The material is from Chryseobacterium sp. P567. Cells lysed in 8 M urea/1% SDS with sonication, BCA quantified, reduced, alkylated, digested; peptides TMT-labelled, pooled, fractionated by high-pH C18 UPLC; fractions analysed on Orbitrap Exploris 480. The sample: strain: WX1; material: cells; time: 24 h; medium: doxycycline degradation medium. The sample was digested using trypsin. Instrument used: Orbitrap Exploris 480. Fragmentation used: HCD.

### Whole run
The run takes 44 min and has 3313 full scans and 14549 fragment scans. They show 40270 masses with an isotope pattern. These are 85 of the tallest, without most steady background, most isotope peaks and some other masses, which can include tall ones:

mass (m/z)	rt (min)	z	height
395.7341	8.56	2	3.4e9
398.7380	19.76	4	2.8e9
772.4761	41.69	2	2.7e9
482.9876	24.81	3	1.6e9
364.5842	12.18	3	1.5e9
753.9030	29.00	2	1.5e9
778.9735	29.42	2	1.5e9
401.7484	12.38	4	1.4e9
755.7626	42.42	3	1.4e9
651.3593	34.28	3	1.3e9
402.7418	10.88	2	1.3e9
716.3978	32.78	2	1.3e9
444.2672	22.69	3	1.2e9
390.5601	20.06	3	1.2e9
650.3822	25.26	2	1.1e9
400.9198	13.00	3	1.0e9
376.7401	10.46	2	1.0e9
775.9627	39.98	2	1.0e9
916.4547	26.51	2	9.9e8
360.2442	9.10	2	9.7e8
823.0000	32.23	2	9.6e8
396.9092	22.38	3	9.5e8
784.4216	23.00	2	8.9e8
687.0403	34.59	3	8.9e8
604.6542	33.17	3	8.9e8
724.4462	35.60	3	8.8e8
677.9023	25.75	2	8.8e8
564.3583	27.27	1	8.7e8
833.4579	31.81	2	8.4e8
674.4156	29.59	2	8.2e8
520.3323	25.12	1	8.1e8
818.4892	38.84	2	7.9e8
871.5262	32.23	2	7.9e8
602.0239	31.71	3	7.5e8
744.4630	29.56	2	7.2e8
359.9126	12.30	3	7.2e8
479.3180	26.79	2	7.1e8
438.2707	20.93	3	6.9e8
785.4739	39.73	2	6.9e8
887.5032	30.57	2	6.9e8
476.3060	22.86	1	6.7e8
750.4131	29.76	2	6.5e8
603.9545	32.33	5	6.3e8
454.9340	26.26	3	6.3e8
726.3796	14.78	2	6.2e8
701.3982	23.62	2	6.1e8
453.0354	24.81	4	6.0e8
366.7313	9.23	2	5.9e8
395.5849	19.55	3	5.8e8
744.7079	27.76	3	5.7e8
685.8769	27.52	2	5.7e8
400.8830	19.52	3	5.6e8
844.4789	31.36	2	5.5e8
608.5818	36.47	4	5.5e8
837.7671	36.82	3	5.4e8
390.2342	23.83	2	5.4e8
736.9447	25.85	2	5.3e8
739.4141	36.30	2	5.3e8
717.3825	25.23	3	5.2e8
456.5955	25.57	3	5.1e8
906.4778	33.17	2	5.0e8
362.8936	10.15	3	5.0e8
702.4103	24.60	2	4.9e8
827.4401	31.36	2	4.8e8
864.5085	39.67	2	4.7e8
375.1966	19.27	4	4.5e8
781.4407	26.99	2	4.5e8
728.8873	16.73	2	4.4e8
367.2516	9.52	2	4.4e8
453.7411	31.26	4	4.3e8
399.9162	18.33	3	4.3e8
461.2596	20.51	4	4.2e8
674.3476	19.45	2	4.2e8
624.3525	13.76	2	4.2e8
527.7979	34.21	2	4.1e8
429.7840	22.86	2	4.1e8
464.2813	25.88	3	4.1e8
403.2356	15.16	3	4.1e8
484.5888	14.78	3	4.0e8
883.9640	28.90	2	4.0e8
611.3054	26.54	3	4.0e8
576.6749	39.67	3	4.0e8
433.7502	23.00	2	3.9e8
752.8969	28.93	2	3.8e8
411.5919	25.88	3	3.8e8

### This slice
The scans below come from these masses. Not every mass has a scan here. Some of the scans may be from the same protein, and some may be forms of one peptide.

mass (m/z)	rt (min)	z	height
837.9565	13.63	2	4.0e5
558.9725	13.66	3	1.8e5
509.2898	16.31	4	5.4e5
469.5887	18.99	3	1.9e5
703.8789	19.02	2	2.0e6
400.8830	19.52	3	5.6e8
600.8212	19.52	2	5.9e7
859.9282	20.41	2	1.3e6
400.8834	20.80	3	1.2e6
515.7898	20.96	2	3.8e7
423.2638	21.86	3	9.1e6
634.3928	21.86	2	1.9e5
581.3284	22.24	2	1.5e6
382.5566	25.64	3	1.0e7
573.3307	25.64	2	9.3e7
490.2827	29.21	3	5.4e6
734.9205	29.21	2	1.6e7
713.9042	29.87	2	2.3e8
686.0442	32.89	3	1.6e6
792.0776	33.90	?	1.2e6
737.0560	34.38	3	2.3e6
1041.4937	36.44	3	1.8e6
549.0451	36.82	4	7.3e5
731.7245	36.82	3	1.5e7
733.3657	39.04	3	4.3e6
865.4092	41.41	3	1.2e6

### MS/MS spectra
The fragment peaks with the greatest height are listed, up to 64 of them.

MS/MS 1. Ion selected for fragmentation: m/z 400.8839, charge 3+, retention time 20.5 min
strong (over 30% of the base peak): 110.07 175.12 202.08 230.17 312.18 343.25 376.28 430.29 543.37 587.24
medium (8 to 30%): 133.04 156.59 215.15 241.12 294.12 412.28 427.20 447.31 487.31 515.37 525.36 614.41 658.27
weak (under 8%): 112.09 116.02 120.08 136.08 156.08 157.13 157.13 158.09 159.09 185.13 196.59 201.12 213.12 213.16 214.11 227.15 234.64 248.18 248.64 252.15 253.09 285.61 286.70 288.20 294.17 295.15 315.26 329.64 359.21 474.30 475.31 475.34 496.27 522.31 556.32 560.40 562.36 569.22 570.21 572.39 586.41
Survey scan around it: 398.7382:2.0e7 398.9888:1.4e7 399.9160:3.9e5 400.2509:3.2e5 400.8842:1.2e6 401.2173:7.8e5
Likeliest peptide: (+229.16)-LSLAC(+57.02)DHR [99%]
From: Dihydrolipoamide acetyltransferase component of pyruvate dehydrogenase complex (EU348_21620, A0A411DTF4, Chryseobacterium indologenes)
Interpreted peaks: 175.12 y1 +R | 312.18 y2 +H | 156.59 y2²⁺ | 427.20 y3 +D | 214.11 y3²⁺ | 587.24 y4 +C(+57.02) | 294.12 y4²⁺ | 658.27 y5 +A | 329.64 y5²⁺ | 343.25 b1 +(+229.16)-L | 430.29 b2 +S | 543.37 b3 +L | 614.41 b4 +A | 158.09 y1-NH3 | 294.17 y2-H2O | 295.15 y2-NH3 | 569.22 y4-H2O | 570.21 y4-NH3 | 285.61 y4-NH3²⁺ | 412.28 b2-H2O | 525.36 b3-H2O | 315.26 a1 | 515.37 a3 | 586.41 a4 | 157.13 int. LA-CO | 185.13 int. LA | 201.12 int. SL | 253.09 int. DH | 110.07 imm H | 112.09 imm R-NH3 | 133.04 imm C(cam) | 230.17 intact tag

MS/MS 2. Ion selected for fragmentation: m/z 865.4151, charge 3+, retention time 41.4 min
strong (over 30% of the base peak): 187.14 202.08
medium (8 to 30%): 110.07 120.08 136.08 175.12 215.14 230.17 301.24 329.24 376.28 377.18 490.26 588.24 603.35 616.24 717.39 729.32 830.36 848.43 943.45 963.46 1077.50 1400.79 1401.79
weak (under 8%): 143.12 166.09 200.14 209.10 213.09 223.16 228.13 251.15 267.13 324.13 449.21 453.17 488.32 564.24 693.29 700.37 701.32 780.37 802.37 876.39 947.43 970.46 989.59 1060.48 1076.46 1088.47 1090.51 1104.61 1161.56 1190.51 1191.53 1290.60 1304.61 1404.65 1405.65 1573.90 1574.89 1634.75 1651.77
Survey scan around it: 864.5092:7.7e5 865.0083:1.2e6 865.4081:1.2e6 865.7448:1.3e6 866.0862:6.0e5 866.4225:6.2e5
Likeliest peptide: TIYEDAHIFAENLNDMNLLSDR [99%]
From: Deoxynucleoside kinase (EG352_06320, A0A1Z3W270, Chryseobacterium indologenes)
Interpreted peaks: 175.12 y1 +R | 377.18 y3 +SD | 490.26 y4 +L | 603.35 y5 +L | 717.39 y6 +N | 848.43 y7 +M | 963.46 y8 +D | 1077.50 y9 +N | 1651.77 y14 | 215.14 b2 +TI | 830.36 b7 | 943.45 b8 +I | 1090.51 b9 +F | 1161.56 b10 +A | 1290.60 b11 +E | 1404.65 b12 +N | 700.37 y6-NH3 | 1060.48 y9-NH3 | 1634.75 y14-NH3 | 187.14 a2 | 802.37 a7 | 200.14 int. NL-CO | 209.10 int. AH | 223.16 int. HI-CO | 228.13 int. NL | 251.15 int. HI | 324.13 int. DAH | 453.17 int. EDAH | 110.07 imm H | 120.08 imm F | 136.08 imm Y | 1405.65 b12 M+1

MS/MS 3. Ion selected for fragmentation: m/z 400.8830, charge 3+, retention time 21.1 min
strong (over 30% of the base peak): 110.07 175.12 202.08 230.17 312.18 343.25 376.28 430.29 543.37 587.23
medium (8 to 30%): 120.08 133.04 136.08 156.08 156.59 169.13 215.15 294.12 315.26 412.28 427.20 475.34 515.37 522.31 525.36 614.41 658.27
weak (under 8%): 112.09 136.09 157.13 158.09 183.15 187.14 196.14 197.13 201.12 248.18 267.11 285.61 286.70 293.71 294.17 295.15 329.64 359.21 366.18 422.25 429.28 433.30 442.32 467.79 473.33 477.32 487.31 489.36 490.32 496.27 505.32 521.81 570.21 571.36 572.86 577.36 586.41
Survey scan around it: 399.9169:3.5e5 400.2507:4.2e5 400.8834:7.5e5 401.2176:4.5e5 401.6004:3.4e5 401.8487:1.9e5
The same precursor as scan 1. The peaks in common include that scan's y1, y2, y2²⁺, y3, y4, y4²⁺, y5 and y5²⁺.
Likeliest peptide: (+229.16)-LSLAC(+57.02)DHR [99%]
From: Dihydrolipoamide acetyltransferase component of pyruvate dehydrogenase complex (EU348_21620, A0A411DTF4, Chryseobacterium indologenes)
Interpreted peaks: 175.12 y1 +R | 312.18 y2 +H | 156.59 y2²⁺ | 427.20 y3 +D | 587.23 y4 +C(+57.02) | 294.12 y4²⁺ | 658.27 y5 +A | 329.64 y5²⁺ | 343.25 b1 +(+229.16)-L | 430.29 b2 +S | 543.37 b3 +L | 614.41 b4 +A | 158.09 y1-NH3 | 294.17 y2-H2O | 295.15 y2-NH3 | 570.21 y4-NH3 | 285.61 y4-NH3²⁺ | 412.28 b2-H2O | 525.36 b3-H2O | 315.26 a1 | 515.37 a3 | 586.41 a4 | 201.12 int. SL | 110.07 imm H | 112.09 imm R-NH3 | 133.04 imm C(cam) | 230.17 intact tag

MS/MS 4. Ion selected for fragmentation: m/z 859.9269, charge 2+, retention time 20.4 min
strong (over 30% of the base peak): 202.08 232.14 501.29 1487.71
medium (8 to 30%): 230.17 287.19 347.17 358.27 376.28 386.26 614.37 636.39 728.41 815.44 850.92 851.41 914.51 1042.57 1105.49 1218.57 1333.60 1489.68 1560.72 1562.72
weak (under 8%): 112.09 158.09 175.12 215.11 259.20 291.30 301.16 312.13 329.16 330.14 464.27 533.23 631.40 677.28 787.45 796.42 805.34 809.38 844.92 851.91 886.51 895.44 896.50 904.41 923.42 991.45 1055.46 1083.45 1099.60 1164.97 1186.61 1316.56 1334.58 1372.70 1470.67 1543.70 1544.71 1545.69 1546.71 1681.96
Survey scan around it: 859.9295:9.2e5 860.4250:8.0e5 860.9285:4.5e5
Likeliest peptide: (+229.16)-GVDINSVQGSGEN(+0.98)GR [99%]
From: Dihydrolipoamide acetyltransferase component of pyruvate dehydrogenase complex (EU348_21620, A0A411DTF4, Chryseobacterium indologenes)
Interpreted peaks: 175.12 y1 +R | 232.14 y2 +G | 347.17 y3 +N(+0.98) | 533.23 y5 +GE | 677.28 y7 +GS | 805.34 y8 +Q | 904.41 y9 +V | 991.45 y10 +S | 1105.49 y11 +N | 1218.57 y12 +I | 1333.60 y13 +D | 287.19 b1 +(+229.16)-G | 386.26 b2 +V | 501.29 b3 +D | 614.37 b4 +I | 728.41 b5 +N | 815.44 b6 +S | 914.51 b7 +V | 1042.57 b8 +Q | 1099.60 b9 +G | 1186.61 b10 +S | 1372.70 b12 +GE | 1487.71 b13 +N(+0.98) | 158.09 y1-NH3 | 215.11 y2-NH3 | 329.16 y3-H2O | 330.14 y3-NH3 | 1316.56 y13-NH3 | 896.50 b7-H2O | 259.20 a1 | 358.27 a2 | 787.45 a6 | 886.51 a7 | 850.92 precursor-H2O²⁺ | 851.41 precursor-NH3²⁺ | 112.09 imm R-NH3 | 230.17 intact tag

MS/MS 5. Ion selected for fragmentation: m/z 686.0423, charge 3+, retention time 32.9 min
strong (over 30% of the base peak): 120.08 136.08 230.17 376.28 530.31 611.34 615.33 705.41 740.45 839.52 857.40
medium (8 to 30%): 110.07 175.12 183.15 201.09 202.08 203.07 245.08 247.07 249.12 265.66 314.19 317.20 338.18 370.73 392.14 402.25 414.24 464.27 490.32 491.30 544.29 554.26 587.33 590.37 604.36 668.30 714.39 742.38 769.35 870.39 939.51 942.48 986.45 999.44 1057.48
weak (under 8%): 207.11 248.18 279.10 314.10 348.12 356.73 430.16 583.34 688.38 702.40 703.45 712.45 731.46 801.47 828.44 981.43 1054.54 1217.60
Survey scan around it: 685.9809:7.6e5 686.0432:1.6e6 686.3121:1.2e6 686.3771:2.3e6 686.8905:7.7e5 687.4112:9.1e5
Likeliest peptide: (+229.16)-TAQPLVYDSFTNNK(+229.16) [99%]
From: sulfate adenylyltransferase (EU348_07870, A0A411DL46, Chryseobacterium indologenes)
Interpreted peaks: 376.28 y1 +K(+229.16) | 490.32 y2 +N | 604.36 y3 +N | 705.41 y4 +T | 939.51 y6 +SF | 1054.54 y7 +D | 1217.60 y8 +Y | 402.25 b2 +(+229.16)-TA | 530.31 b3 +Q | 740.45 b5 +PL | 839.52 b6 +V | 587.33 y3-NH3 | 688.38 y4-NH3 | 712.45 a5 | 120.08 imm F | 136.08 imm Y | 230.17 intact tag

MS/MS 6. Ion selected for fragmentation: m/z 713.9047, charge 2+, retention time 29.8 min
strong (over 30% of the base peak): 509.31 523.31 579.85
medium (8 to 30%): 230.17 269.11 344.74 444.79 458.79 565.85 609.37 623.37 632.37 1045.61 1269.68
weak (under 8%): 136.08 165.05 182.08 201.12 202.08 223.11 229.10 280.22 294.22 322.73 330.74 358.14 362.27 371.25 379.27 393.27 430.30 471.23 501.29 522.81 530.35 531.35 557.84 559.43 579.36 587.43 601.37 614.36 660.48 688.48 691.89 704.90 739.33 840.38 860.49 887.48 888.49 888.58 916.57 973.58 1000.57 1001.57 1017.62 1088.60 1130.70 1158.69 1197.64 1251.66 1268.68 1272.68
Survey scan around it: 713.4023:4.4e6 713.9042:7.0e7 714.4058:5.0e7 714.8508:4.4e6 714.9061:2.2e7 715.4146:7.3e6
Likeliest peptide: (+229.16)-K(+229.16)TPMELSY [99%]
From: Transcription termination/antitermination protein NusG (nusG, A0A0N0ZW52, Chryseobacterium indologenes)
Interpreted peaks: 182.08 y1 +Y | 269.11 y2 +S | 739.33 y6 | 840.38 y7 +T | 587.43 b1 +(+229.16)-K(+229.16) | 688.48 b2 +T | 916.57 b4 +PM | 458.79 b4²⁺ | 1045.61 b5 +E | 523.31 b5²⁺ | 1158.69 b6 +L | 579.85 b6²⁺ | 623.37 b7²⁺ +S | 614.36 b7-H2O²⁺ | 559.43 a1 | 660.48 a2 | 888.58 a4 | 1017.62 a5 | 1130.70 a6 | 704.90 precursor-H2O²⁺ | 201.12 int. LS | 229.10 int. PM | 358.14 int. PME | 471.23 int. PMEL | 136.08 imm Y | 230.17 intact tag

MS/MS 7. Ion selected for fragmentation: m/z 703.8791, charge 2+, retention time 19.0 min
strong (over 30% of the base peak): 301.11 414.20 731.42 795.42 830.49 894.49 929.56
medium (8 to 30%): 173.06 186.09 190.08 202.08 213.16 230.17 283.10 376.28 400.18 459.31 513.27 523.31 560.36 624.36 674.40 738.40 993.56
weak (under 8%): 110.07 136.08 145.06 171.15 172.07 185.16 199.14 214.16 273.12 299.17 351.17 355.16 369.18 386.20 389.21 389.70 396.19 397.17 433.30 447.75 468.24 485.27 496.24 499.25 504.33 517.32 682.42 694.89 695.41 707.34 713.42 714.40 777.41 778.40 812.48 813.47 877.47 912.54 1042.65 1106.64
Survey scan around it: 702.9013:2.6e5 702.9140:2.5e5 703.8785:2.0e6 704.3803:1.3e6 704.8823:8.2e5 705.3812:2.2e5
Likeliest peptide: DGQIVVGNTM(+15.99)K(+229.16) [99%]
From: Dihydrolipoamide acetyltransferase component of pyruvate dehydrogenase complex (EU348_21620, A0A411DTF4, Chryseobacterium indologenes)
Interpreted peaks: 376.28 y1 +K(+229.16) | 523.31 y2 +M(+15.99) | 624.36 y3 +T | 738.40 y4 +N | 795.42 y5 +G | 894.49 y6 +V | 447.75 y6²⁺ | 993.56 y7 +V | 1106.64 y8 +I | 173.06 b2 +DG | 301.11 b3 +Q | 414.20 b4 +I | 513.27 b5 +V | 459.31 y2-CH4SO | 560.36 y3-CH4SO | 674.40 y4-CH4SO | 731.42 y5-CH4SO | 777.41 y5-H2O | 778.40 y5-NH3 | 389.21 y5-H2O²⁺ | 389.70 y5-NH3²⁺ | 830.49 y6-CH4SO | 877.47 y6-NH3 | 929.56 y7-CH4SO | 1042.65 y8-CH4SO | 283.10 b3-H2O | 396.19 b4-H2O | 397.17 b4-NH3 | 496.24 b5-NH3 | 145.06 a2 | 273.12 a3 | 386.20 a4 | 485.27 a5 | 171.15 int. VV-CO | 172.07 int. GN | 185.16 int. IV-CO | 186.09 int. GQ | 199.14 int. VV | 213.16 int. IV | 299.17 int. GQI | 230.17 intact tag

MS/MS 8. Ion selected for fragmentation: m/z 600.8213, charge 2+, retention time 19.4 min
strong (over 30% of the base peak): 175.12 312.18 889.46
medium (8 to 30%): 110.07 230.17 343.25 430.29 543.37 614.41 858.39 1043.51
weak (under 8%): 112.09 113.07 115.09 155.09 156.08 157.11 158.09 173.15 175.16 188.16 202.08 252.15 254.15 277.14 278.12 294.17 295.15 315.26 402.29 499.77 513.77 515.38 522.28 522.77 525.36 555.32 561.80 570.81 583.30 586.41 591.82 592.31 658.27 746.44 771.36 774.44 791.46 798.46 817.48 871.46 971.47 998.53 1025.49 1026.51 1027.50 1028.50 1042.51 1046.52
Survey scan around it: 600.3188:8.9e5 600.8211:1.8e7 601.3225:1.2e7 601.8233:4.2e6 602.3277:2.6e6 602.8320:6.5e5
The same neutral mass as scan 3, in a different charge state, but 2 min earlier. The peaks in common include scan 3's b1, b2, b3, b4, y1, y2 and y5.
Likeliest peptide: (+229.16)-LSLAC(+57.02)DHR [99%]
From: Dihydrolipoamide acetyltransferase component of pyruvate dehydrogenase complex (EU348_21620, A0A411DTF4, Chryseobacterium indologenes)
Interpreted peaks: 175.12 y1 +R | 312.18 y2 +H | 658.27 y5 +AC(+57.02)D | 771.36 y6 +L | 858.39 y7 +S | 343.25 b1 +(+229.16)-L | 430.29 b2 +S | 543.37 b3 +L | 614.41 b4 +A | 774.44 b5 +C(+57.02) | 889.46 b6 +D | 513.77 b7²⁺ +H | 157.11 y1-H2O | 158.09 y1-NH3 | 294.17 y2-H2O | 295.15 y2-NH3 | 525.36 b3-H2O | 871.46 b6-H2O | 315.26 a1 | 402.29 a2 | 515.38 a3 | 586.41 a4 | 746.44 a5 | 591.82 precursor-H2O²⁺ | 592.31 precursor-NH3²⁺ | 110.07 imm H | 112.09 imm R-NH3 | 230.17 intact tag

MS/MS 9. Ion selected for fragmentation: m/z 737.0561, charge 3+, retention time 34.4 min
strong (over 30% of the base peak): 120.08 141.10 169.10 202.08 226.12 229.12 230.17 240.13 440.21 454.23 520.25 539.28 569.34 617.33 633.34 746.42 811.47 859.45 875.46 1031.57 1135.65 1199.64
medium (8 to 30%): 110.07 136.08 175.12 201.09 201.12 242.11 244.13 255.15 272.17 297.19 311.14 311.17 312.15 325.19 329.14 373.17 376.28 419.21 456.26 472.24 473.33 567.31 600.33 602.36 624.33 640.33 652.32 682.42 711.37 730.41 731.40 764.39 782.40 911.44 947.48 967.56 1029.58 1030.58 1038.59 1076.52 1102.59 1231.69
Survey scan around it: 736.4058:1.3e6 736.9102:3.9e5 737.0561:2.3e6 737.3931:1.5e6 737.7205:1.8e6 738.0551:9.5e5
Likeliest peptide: AETVAPAAAEVPAGVEIITM(+15.99)PR [98%]
From: Dihydrolipoamide acetyltransferase component of pyruvate dehydrogenase complex (EU348_21620, A0A411DTF4, Chryseobacterium indologenes)
Interpreted peaks: 175.12 y1 +R | 272.17 y2 +P | 419.21 y3 +M(+15.99) | 520.25 y4 +T | 633.34 y5 +I | 746.42 y6 +I | 875.46 y7 +E | 1102.59 y10 +AGV | 1199.64 y11 +P | 600.33 y11²⁺ | 201.09 b2 +AE | 472.24 b5 +TVA | 640.33 b7 +PA | 711.37 b8 +A | 782.40 b9 +A | 911.44 b10 +E | 255.15 y2-NH3 | 456.26 y4-CH4SO | 569.34 y5-CH4SO | 682.42 y6-CH4SO | 811.47 y7-CH4SO | 967.56 y9-CH4SO | 1038.59 y10-CH4SO | 1135.65 y11-CH4SO | 454.23 b5-H2O | 764.39 b9-H2O | 226.12 int. PAG | 240.13 int. APA | 311.17 int. APAA | 325.19 int. VPAG | 440.21 int. PAAAE | 539.28 int. PAAAEV | 567.31 int. PAGVEI

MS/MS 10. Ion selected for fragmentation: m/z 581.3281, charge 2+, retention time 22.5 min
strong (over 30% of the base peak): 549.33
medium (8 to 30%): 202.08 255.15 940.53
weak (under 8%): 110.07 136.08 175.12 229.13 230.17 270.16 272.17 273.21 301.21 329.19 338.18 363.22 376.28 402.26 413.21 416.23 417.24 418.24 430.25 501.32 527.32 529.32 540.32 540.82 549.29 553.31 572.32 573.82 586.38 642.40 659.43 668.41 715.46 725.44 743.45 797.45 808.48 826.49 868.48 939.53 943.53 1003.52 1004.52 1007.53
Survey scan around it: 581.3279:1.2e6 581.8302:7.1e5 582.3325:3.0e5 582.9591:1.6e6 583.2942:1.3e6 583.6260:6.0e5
Likeliest peptide: (+229.16)-AEVITM(+15.99)PR [99%]
From: Dihydrolipoamide acetyltransferase component of pyruvate dehydrogenase complex (EU348_21620, A0A411DTF4, Chryseobacterium indologenes)
Interpreted peaks: 175.12 y1 +R | 272.17 y2 +P | 301.21 b1 +(+229.16)-A | 430.25 b2 +E | 529.32 b3 +V | 642.40 b4 +I | 743.45 b5 +T | 255.15 y2-NH3 | 668.41 y6-CH4SO | 797.45 y7-CH4SO | 725.44 b5-H2O | 826.49 b6-CH4SO | 273.21 a1 | 402.26 a2 | 501.32 a3 | 715.46 a5 | 549.33 precursor-CH4SO²⁺ | 572.32 precursor-H2O²⁺ | 230.17 intact tag

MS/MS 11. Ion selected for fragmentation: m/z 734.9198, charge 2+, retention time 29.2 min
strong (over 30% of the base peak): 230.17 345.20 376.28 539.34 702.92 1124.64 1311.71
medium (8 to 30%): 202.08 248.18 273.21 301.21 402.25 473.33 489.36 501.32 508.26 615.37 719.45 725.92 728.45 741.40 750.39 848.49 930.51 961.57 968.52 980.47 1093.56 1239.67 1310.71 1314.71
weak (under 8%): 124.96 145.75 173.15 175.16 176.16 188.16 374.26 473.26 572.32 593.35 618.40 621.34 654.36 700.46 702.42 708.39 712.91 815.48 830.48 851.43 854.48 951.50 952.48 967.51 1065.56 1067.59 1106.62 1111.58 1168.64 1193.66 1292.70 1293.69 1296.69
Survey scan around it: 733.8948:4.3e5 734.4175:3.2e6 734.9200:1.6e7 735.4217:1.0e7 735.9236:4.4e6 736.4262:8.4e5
Likeliest peptide: (+229.16)-N(+0.98)YIETEIK(+229.16) [98%]
From: Transcription termination/antitermination protein NusG (nusG, A0A0N0ZW52, Chryseobacterium indologenes)
Interpreted peaks: 376.28 y1 +K(+229.16) | 489.36 y2 +I | 618.40 y3 +E | 719.45 y4 +T | 848.49 y5 +E | 961.57 y6 +I | 1124.64 y7 +Y | 345.20 b1 +(+229.16)-N(+0.98) | 508.26 b2 +Y | 621.34 b3 +I | 750.39 b4 +E | 851.43 b5 +T | 980.47 b6 +E | 1093.56 b7 +I | 830.48 y5-H2O | 1106.62 y7-H2O | 593.35 a3 | 952.48 a6 | 1065.56 a7 | 725.92 precursor-H2O²⁺ | 230.17 intact tag
Probably mixed in: (+229.16)-ATVNLSDYK(+229.16) (2+, m/z 734.92): 402.25 b2 | 501.32 b3 | 539.34 y2 | 615.37 b4 | 654.36 y3 | 728.45 b5 | 741.40 y4 | 815.48 b6 | 854.48 y5 | 930.51 b7 | 968.52 y6 | 1067.59 y7 | 1168.64 y8

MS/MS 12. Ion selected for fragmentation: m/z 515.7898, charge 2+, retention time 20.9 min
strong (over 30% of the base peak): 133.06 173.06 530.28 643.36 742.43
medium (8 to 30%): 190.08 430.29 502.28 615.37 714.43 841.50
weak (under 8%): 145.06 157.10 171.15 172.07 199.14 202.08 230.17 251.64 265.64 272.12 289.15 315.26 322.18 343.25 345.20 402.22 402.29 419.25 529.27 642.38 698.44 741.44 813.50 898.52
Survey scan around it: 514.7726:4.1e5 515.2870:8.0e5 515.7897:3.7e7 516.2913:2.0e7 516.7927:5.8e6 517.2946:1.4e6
Likeliest peptide: (+229.16)-DGQIVVGN [99%]
From: Dihydrolipoamide acetyltransferase component of pyruvate dehydrogenase complex (EU348_21620, A0A411DTF4, Chryseobacterium indologenes)
Interpreted peaks: 133.06 y1 +N | 190.08 y2 +G | 289.15 y3 +V | 345.20 b1 +(+229.16)-D | 402.22 b2 +G | 530.28 b3 +Q | 643.36 b4 +I | 742.43 b5 +V | 841.50 b6 +V | 898.52 b7 +G | 172.07 y2-H2O | 173.06 y2-NH3 | 272.12 y3-NH3 | 502.28 a3 | 615.37 a4 | 714.43 a5 | 813.50 a6 | 157.10 int. VG | 171.15 int. VV-CO | 199.14 int. VV | 230.17 intact tag

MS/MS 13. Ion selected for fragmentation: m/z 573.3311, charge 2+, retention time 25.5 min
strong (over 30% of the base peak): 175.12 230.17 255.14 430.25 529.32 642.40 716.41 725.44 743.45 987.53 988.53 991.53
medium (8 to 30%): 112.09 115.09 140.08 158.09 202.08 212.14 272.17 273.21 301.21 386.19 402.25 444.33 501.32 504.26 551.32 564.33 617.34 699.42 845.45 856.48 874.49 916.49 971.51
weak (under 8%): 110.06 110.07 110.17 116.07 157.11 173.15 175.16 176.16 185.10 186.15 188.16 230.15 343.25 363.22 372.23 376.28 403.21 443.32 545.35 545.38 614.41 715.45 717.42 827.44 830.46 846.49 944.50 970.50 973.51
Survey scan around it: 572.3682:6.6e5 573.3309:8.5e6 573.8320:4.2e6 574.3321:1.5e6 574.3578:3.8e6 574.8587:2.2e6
Against scan 10, the neutral mass is about 15.99 Da lighter. The peaks in common include that scan's b1, b2, b3, b4, b5, y1 and y2.
Likeliest peptide: (+229.16)-AEVITMPR [99%]
From: Dihydrolipoamide acetyltransferase component of pyruvate dehydrogenase complex (EU348_21620, A0A411DTF4, Chryseobacterium indologenes)
Interpreted peaks: 175.12 y1 +R | 272.17 y2 +P | 403.21 y3 +M | 504.26 y4 +T | 617.34 y5 +I | 716.41 y6 +V | 845.45 y7 +E | 301.21 b1 +(+229.16)-A | 430.25 b2 +E | 529.32 b3 +V | 642.40 b4 +I | 743.45 b5 +T | 874.49 b6 +M | 157.11 y1-H2O | 158.09 y1-NH3 | 255.14 y2-NH3 | 386.19 y3-NH3 | 827.44 y7-H2O | 725.44 b5-H2O | 856.48 b6-H2O | 273.21 a1 | 402.25 a2 | 501.32 a3 | 614.41 a4 | 715.45 a5 | 846.49 a6 | 564.33 precursor-H2O²⁺ | 112.09 imm R-NH3 | 230.17 intact tag

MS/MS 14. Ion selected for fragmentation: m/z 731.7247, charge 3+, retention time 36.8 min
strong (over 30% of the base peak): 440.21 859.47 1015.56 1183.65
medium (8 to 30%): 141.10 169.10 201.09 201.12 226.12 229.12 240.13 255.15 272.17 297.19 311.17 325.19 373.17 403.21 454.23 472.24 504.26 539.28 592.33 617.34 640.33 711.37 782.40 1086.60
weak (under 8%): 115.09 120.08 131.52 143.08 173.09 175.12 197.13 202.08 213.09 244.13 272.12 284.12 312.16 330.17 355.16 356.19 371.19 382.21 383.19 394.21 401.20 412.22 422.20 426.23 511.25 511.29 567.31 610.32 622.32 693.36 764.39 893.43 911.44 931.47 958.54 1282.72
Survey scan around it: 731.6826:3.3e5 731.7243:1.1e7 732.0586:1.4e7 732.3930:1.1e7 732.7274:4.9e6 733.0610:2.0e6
Compared with scan 9, this peptide measures about 15.99 Da lighter. Recurring here: scan 9's b2, b5, b7, b8, b9, b10, y1 and y2. Moved by the same mass: scan 9's y3 to 403.21, y4 to 504.26, y5 to 617.34, y7 to 859.47, y10 to 1086.60.
Likeliest peptide: AETVAPAAAEVPAGVEIITMPR [99%]
From: Dihydrolipoamide acetyltransferase component of pyruvate dehydrogenase complex (EU348_21620, A0A411DTF4, Chryseobacterium indologenes)
Interpreted peaks: 175.12 y1 +R | 272.17 y2 +P | 403.21 y3 +M | 504.26 y4 +T | 617.34 y5 +I | 859.47 y7 +EI | 958.54 y8 +V | 1015.56 y9 +G | 1086.60 y10 +A | 1183.65 y11 +P | 592.33 y11²⁺ | 1282.72 y12 +V | 201.09 b2 +AE | 401.20 b4 +TV | 472.24 b5 +A | 640.33 b7 +PA | 711.37 b8 +A | 782.40 b9 +A | 911.44 b10 +E | 255.15 y2-NH3 | 284.12 b3-H2O | 383.19 b4-H2O | 454.23 b5-H2O | 622.32 b7-H2O | 693.36 b8-H2O | 764.39 b9-H2O | 893.43 b10-H2O | 173.09 a2 | 115.09 int. AA-CO | 141.10 int. AP-CO | 143.08 int. AA | 169.10 int. AP | 197.13 int. VP | 201.12 int. TV | 226.12 int. PAG | 229.12 int. EV | 240.13 int. APA | 272.12 int. AAE | 311.17 int. APAA | 312.16 int. ETV-H2O | 325.19 int. VPAG | 330.17 int. ETV | 371.19 int. AAEV | 440.21 int. PAAAE | 539.28 int. PAAAEV | 567.31 int. PAGVEI

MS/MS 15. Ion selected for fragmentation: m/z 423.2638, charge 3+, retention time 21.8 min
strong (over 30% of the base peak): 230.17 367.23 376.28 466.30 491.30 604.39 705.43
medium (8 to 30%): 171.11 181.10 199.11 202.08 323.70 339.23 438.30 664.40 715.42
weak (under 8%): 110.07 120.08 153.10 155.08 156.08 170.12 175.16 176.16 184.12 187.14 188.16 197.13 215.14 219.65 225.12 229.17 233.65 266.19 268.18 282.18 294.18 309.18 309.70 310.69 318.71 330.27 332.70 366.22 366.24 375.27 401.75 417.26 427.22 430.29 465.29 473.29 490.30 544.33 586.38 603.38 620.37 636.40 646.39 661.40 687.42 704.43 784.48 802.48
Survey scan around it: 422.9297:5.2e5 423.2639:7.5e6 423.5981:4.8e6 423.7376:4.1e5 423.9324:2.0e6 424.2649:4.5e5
Likeliest peptide: (+229.16)-HVPTVEK(+229.16) [90%]
From: sulfate adenylyltransferase (EU348_07870, A0A411DL46, Chryseobacterium indologenes)
Interpreted peaks: 376.28 y1 +K(+229.16) | 604.39 y3 +VE | 705.43 y4 +T | 802.48 y5 +P | 401.75 y5²⁺ | 367.23 b1 +(+229.16)-H | 184.12 b1²⁺ | 466.30 b2 +V | 233.65 b2²⁺ | 282.18 b3²⁺ +P | 664.40 b4 +T | 332.70 b4²⁺ | 586.38 y3-H2O | 294.18 y3-NH3²⁺ | 687.42 y4-H2O | 784.48 y5-H2O | 646.39 b4-H2O | 323.70 b4-H2O²⁺ | 339.23 a1 | 438.30 a2 | 636.40 a4 | 417.26 precursor-H2O³⁺ | 171.11 int. PT-CO | 181.10 int. PT-H2O | 197.13 int. VP | 199.11 int. PT | 427.22 int. PTVE | 110.07 imm H | 230.17 intact tag

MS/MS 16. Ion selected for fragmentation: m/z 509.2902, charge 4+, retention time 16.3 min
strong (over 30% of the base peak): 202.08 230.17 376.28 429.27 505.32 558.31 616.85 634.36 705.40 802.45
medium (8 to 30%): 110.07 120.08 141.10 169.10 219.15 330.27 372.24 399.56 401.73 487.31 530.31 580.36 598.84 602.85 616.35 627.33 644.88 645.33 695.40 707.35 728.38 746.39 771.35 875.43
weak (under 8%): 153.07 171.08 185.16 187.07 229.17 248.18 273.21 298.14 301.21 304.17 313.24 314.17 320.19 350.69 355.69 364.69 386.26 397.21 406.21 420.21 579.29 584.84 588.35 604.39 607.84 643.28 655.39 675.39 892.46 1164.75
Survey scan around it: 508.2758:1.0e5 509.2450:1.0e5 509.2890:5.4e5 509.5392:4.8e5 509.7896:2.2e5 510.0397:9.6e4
Likeliest peptide: (+229.16)-AAGQ(+0.98)STEK(+229.16)PAEQ(+0.98)K(+229.16) [99%]
From: Dihydrolipoamide acetyltransferase component of pyruvate dehydrogenase complex (EU348_21620, A0A411DTF4, Chryseobacterium indologenes)
Interpreted peaks: 376.28 y1 +K(+229.16) | 505.32 y2 +Q(+0.98) | 634.36 y3 +E | 705.40 y4 +A | 802.45 y5 +P | 401.73 y5²⁺ | 580.36 y6²⁺ +K(+229.16) | 644.88 y7²⁺ +E | 695.40 y8²⁺ +T | 301.21 b1 +(+229.16)-A | 372.24 b2 +A | 429.27 b3 +G | 558.31 b4 +Q(+0.98) | 746.39 b6 +ST | 875.43 b7 +E | 616.85 b8²⁺ +K(+229.16) | 487.31 y2-H2O | 616.35 y3-H2O | 627.33 b5-H2O | 728.38 b6-H2O | 607.84 b8-H2O²⁺ | 273.21 a1 | 530.31 a4 | 141.10 int. PA-CO | 169.10 int. PA | 187.07 int. GQ(+0.98) | 298.14 int. PAE | 588.35 int. TEK(+229.16) | 655.39 int. EK(+229.16)PA | 675.39 int. STEK(+229.16) | 230.17 intact tag

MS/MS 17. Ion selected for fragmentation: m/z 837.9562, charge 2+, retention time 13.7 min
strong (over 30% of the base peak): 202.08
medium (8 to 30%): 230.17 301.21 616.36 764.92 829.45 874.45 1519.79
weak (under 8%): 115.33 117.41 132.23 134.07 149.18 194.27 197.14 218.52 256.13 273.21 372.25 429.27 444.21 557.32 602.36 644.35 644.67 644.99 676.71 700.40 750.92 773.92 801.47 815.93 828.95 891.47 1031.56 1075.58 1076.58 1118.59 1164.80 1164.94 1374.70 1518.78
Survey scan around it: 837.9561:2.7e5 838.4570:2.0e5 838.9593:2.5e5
Against scan 16, the neutral mass is about 359.23 Da lighter. Shared peaks include scan 16's b1, b2 and b3.
Likeliest peptide: (+229.16)-AAGQSTEK(+229.16)PAEQ [99%]
From: Dihydrolipoamide acetyltransferase component of pyruvate dehydrogenase complex (EU348_21620, A0A411DTF4, Chryseobacterium indologenes)
Interpreted peaks: 444.21 y4 | 801.47 y5 +K(+229.16) | 1031.56 y7 +TE | 1118.59 y8 +S | 1374.70 y11 +AGQ | 301.21 b1 +(+229.16)-A | 372.25 b2 +A | 429.27 b3 +G | 557.32 b4 +Q | 644.35 b5 +S | 874.45 b7 +TE | 616.36 b8²⁺ +K(+229.16) | 700.40 b10²⁺ +PA | 764.92 b11²⁺ +E | 273.21 a1 | 828.95 precursor-H2O²⁺ | 829.45 precursor-NH3²⁺ | 230.17 intact tag

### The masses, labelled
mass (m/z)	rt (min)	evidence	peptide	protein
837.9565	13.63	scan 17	(+229.16)-AAGQSTEK(+229.16)PAEQ	Dihydrolipoamide acetyltransferase component of pyruvate dehydrogenase complex (A0A411DTF4)
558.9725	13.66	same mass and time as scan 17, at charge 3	(+229.16)-AAGQSTEK(+229.16)PAEQ	Dihydrolipoamide acetyltransferase component of pyruvate dehydrogenase complex (A0A411DTF4)
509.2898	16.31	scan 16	(+229.16)-AAGQ(+0.98)STEK(+229.16)PAEQ(+0.98)K(+229.16)	Dihydrolipoamide acetyltransferase component of pyruvate dehydrogenase complex (A0A411DTF4)
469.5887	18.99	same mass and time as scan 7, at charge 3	DGQIVVGNTM(+15.99)K(+229.16)	Dihydrolipoamide acetyltransferase component of pyruvate dehydrogenase complex (A0A411DTF4)
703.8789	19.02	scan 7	DGQIVVGNTM(+15.99)K(+229.16)	Dihydrolipoamide acetyltransferase component of pyruvate dehydrogenase complex (A0A411DTF4)
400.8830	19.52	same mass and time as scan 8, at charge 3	(+229.16)-LSLAC(+57.02)DHR	Dihydrolipoamide acetyltransferase component of pyruvate dehydrogenase complex (A0A411DTF4)
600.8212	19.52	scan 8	(+229.16)-LSLAC(+57.02)DHR	Dihydrolipoamide acetyltransferase component of pyruvate dehydrogenase complex (A0A411DTF4)
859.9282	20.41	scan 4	(+229.16)-GVDINSVQGSGEN(+0.98)GR	Dihydrolipoamide acetyltransferase component of pyruvate dehydrogenase complex (A0A411DTF4)
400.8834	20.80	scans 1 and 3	(+229.16)-LSLAC(+57.02)DHR	Dihydrolipoamide acetyltransferase component of pyruvate dehydrogenase complex (A0A411DTF4)
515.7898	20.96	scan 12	(+229.16)-DGQIVVGN	Dihydrolipoamide acetyltransferase component of pyruvate dehydrogenase complex (A0A411DTF4)
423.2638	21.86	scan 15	(+229.16)-HVPTVEK(+229.16)	sulfate adenylyltransferase (A0A411DL46)
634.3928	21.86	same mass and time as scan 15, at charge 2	(+229.16)-HVPTVEK(+229.16)	sulfate adenylyltransferase (A0A411DL46)
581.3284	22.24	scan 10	(+229.16)-AEVITM(+15.99)PR	Dihydrolipoamide acetyltransferase component of pyruvate dehydrogenase complex (A0A411DTF4)
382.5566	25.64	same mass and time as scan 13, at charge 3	(+229.16)-AEVITMPR	Dihydrolipoamide acetyltransferase component of pyruvate dehydrogenase complex (A0A411DTF4)
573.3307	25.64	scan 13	(+229.16)-AEVITMPR	Dihydrolipoamide acetyltransferase component of pyruvate dehydrogenase complex (A0A411DTF4)
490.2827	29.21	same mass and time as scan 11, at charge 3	(+229.16)-N(+0.98)YIETEIK(+229.16)	nusG
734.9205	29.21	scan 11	(+229.16)-N(+0.98)YIETEIK(+229.16)	nusG
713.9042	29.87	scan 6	(+229.16)-K(+229.16)TPMELSY	nusG
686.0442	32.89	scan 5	(+229.16)-TAQPLVYDSFTNNK(+229.16)	sulfate adenylyltransferase (A0A411DL46)
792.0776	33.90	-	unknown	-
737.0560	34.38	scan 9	AETVAPAAAEVPAGVEIITM(+15.99)PR	Dihydrolipoamide acetyltransferase component of pyruvate dehydrogenase complex (A0A411DTF4)
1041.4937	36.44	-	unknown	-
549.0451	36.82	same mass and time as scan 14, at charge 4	AETVAPAAAEVPAGVEIITMPR	Dihydrolipoamide acetyltransferase component of pyruvate dehydrogenase complex (A0A411DTF4)
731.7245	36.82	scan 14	AETVAPAAAEVPAGVEIITMPR	Dihydrolipoamide acetyltransferase component of pyruvate dehydrogenase complex (A0A411DTF4)
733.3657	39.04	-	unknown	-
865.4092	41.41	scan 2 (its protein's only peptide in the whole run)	TIYEDAHIFAENLNDMNLLSDR	Deoxynucleoside kinase (A0A1Z3W270) (rests on one peptide)

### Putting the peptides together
- Scans 1, 3, 4, 7, 8, 9, 10, 12, 13, 14, 16 and 17: 8 peptides of Dihydrolipoamide acetyltransferase component of pyruvate dehydrogenase complex (EU348_21620, A0A411DTF4, Chryseobacterium indologenes). These scans cover residues 2-9, 108-129, 211-223, 258-272 and 487-505 of its 531 residues.
- Scans 5 and 15: 2 peptides of sulfate adenylyltransferase (EU348_07870, A0A411DL46, Chryseobacterium indologenes). These scans cover residues 305-311 and 377-390 of its 412 residues.
- Scans 6 and 11: 2 peptides of Transcription termination/antitermination protein NusG (nusG, A0A0N0ZW52, Chryseobacterium indologenes). These scans cover residues 21-28 and 167-174 of its 180 residues.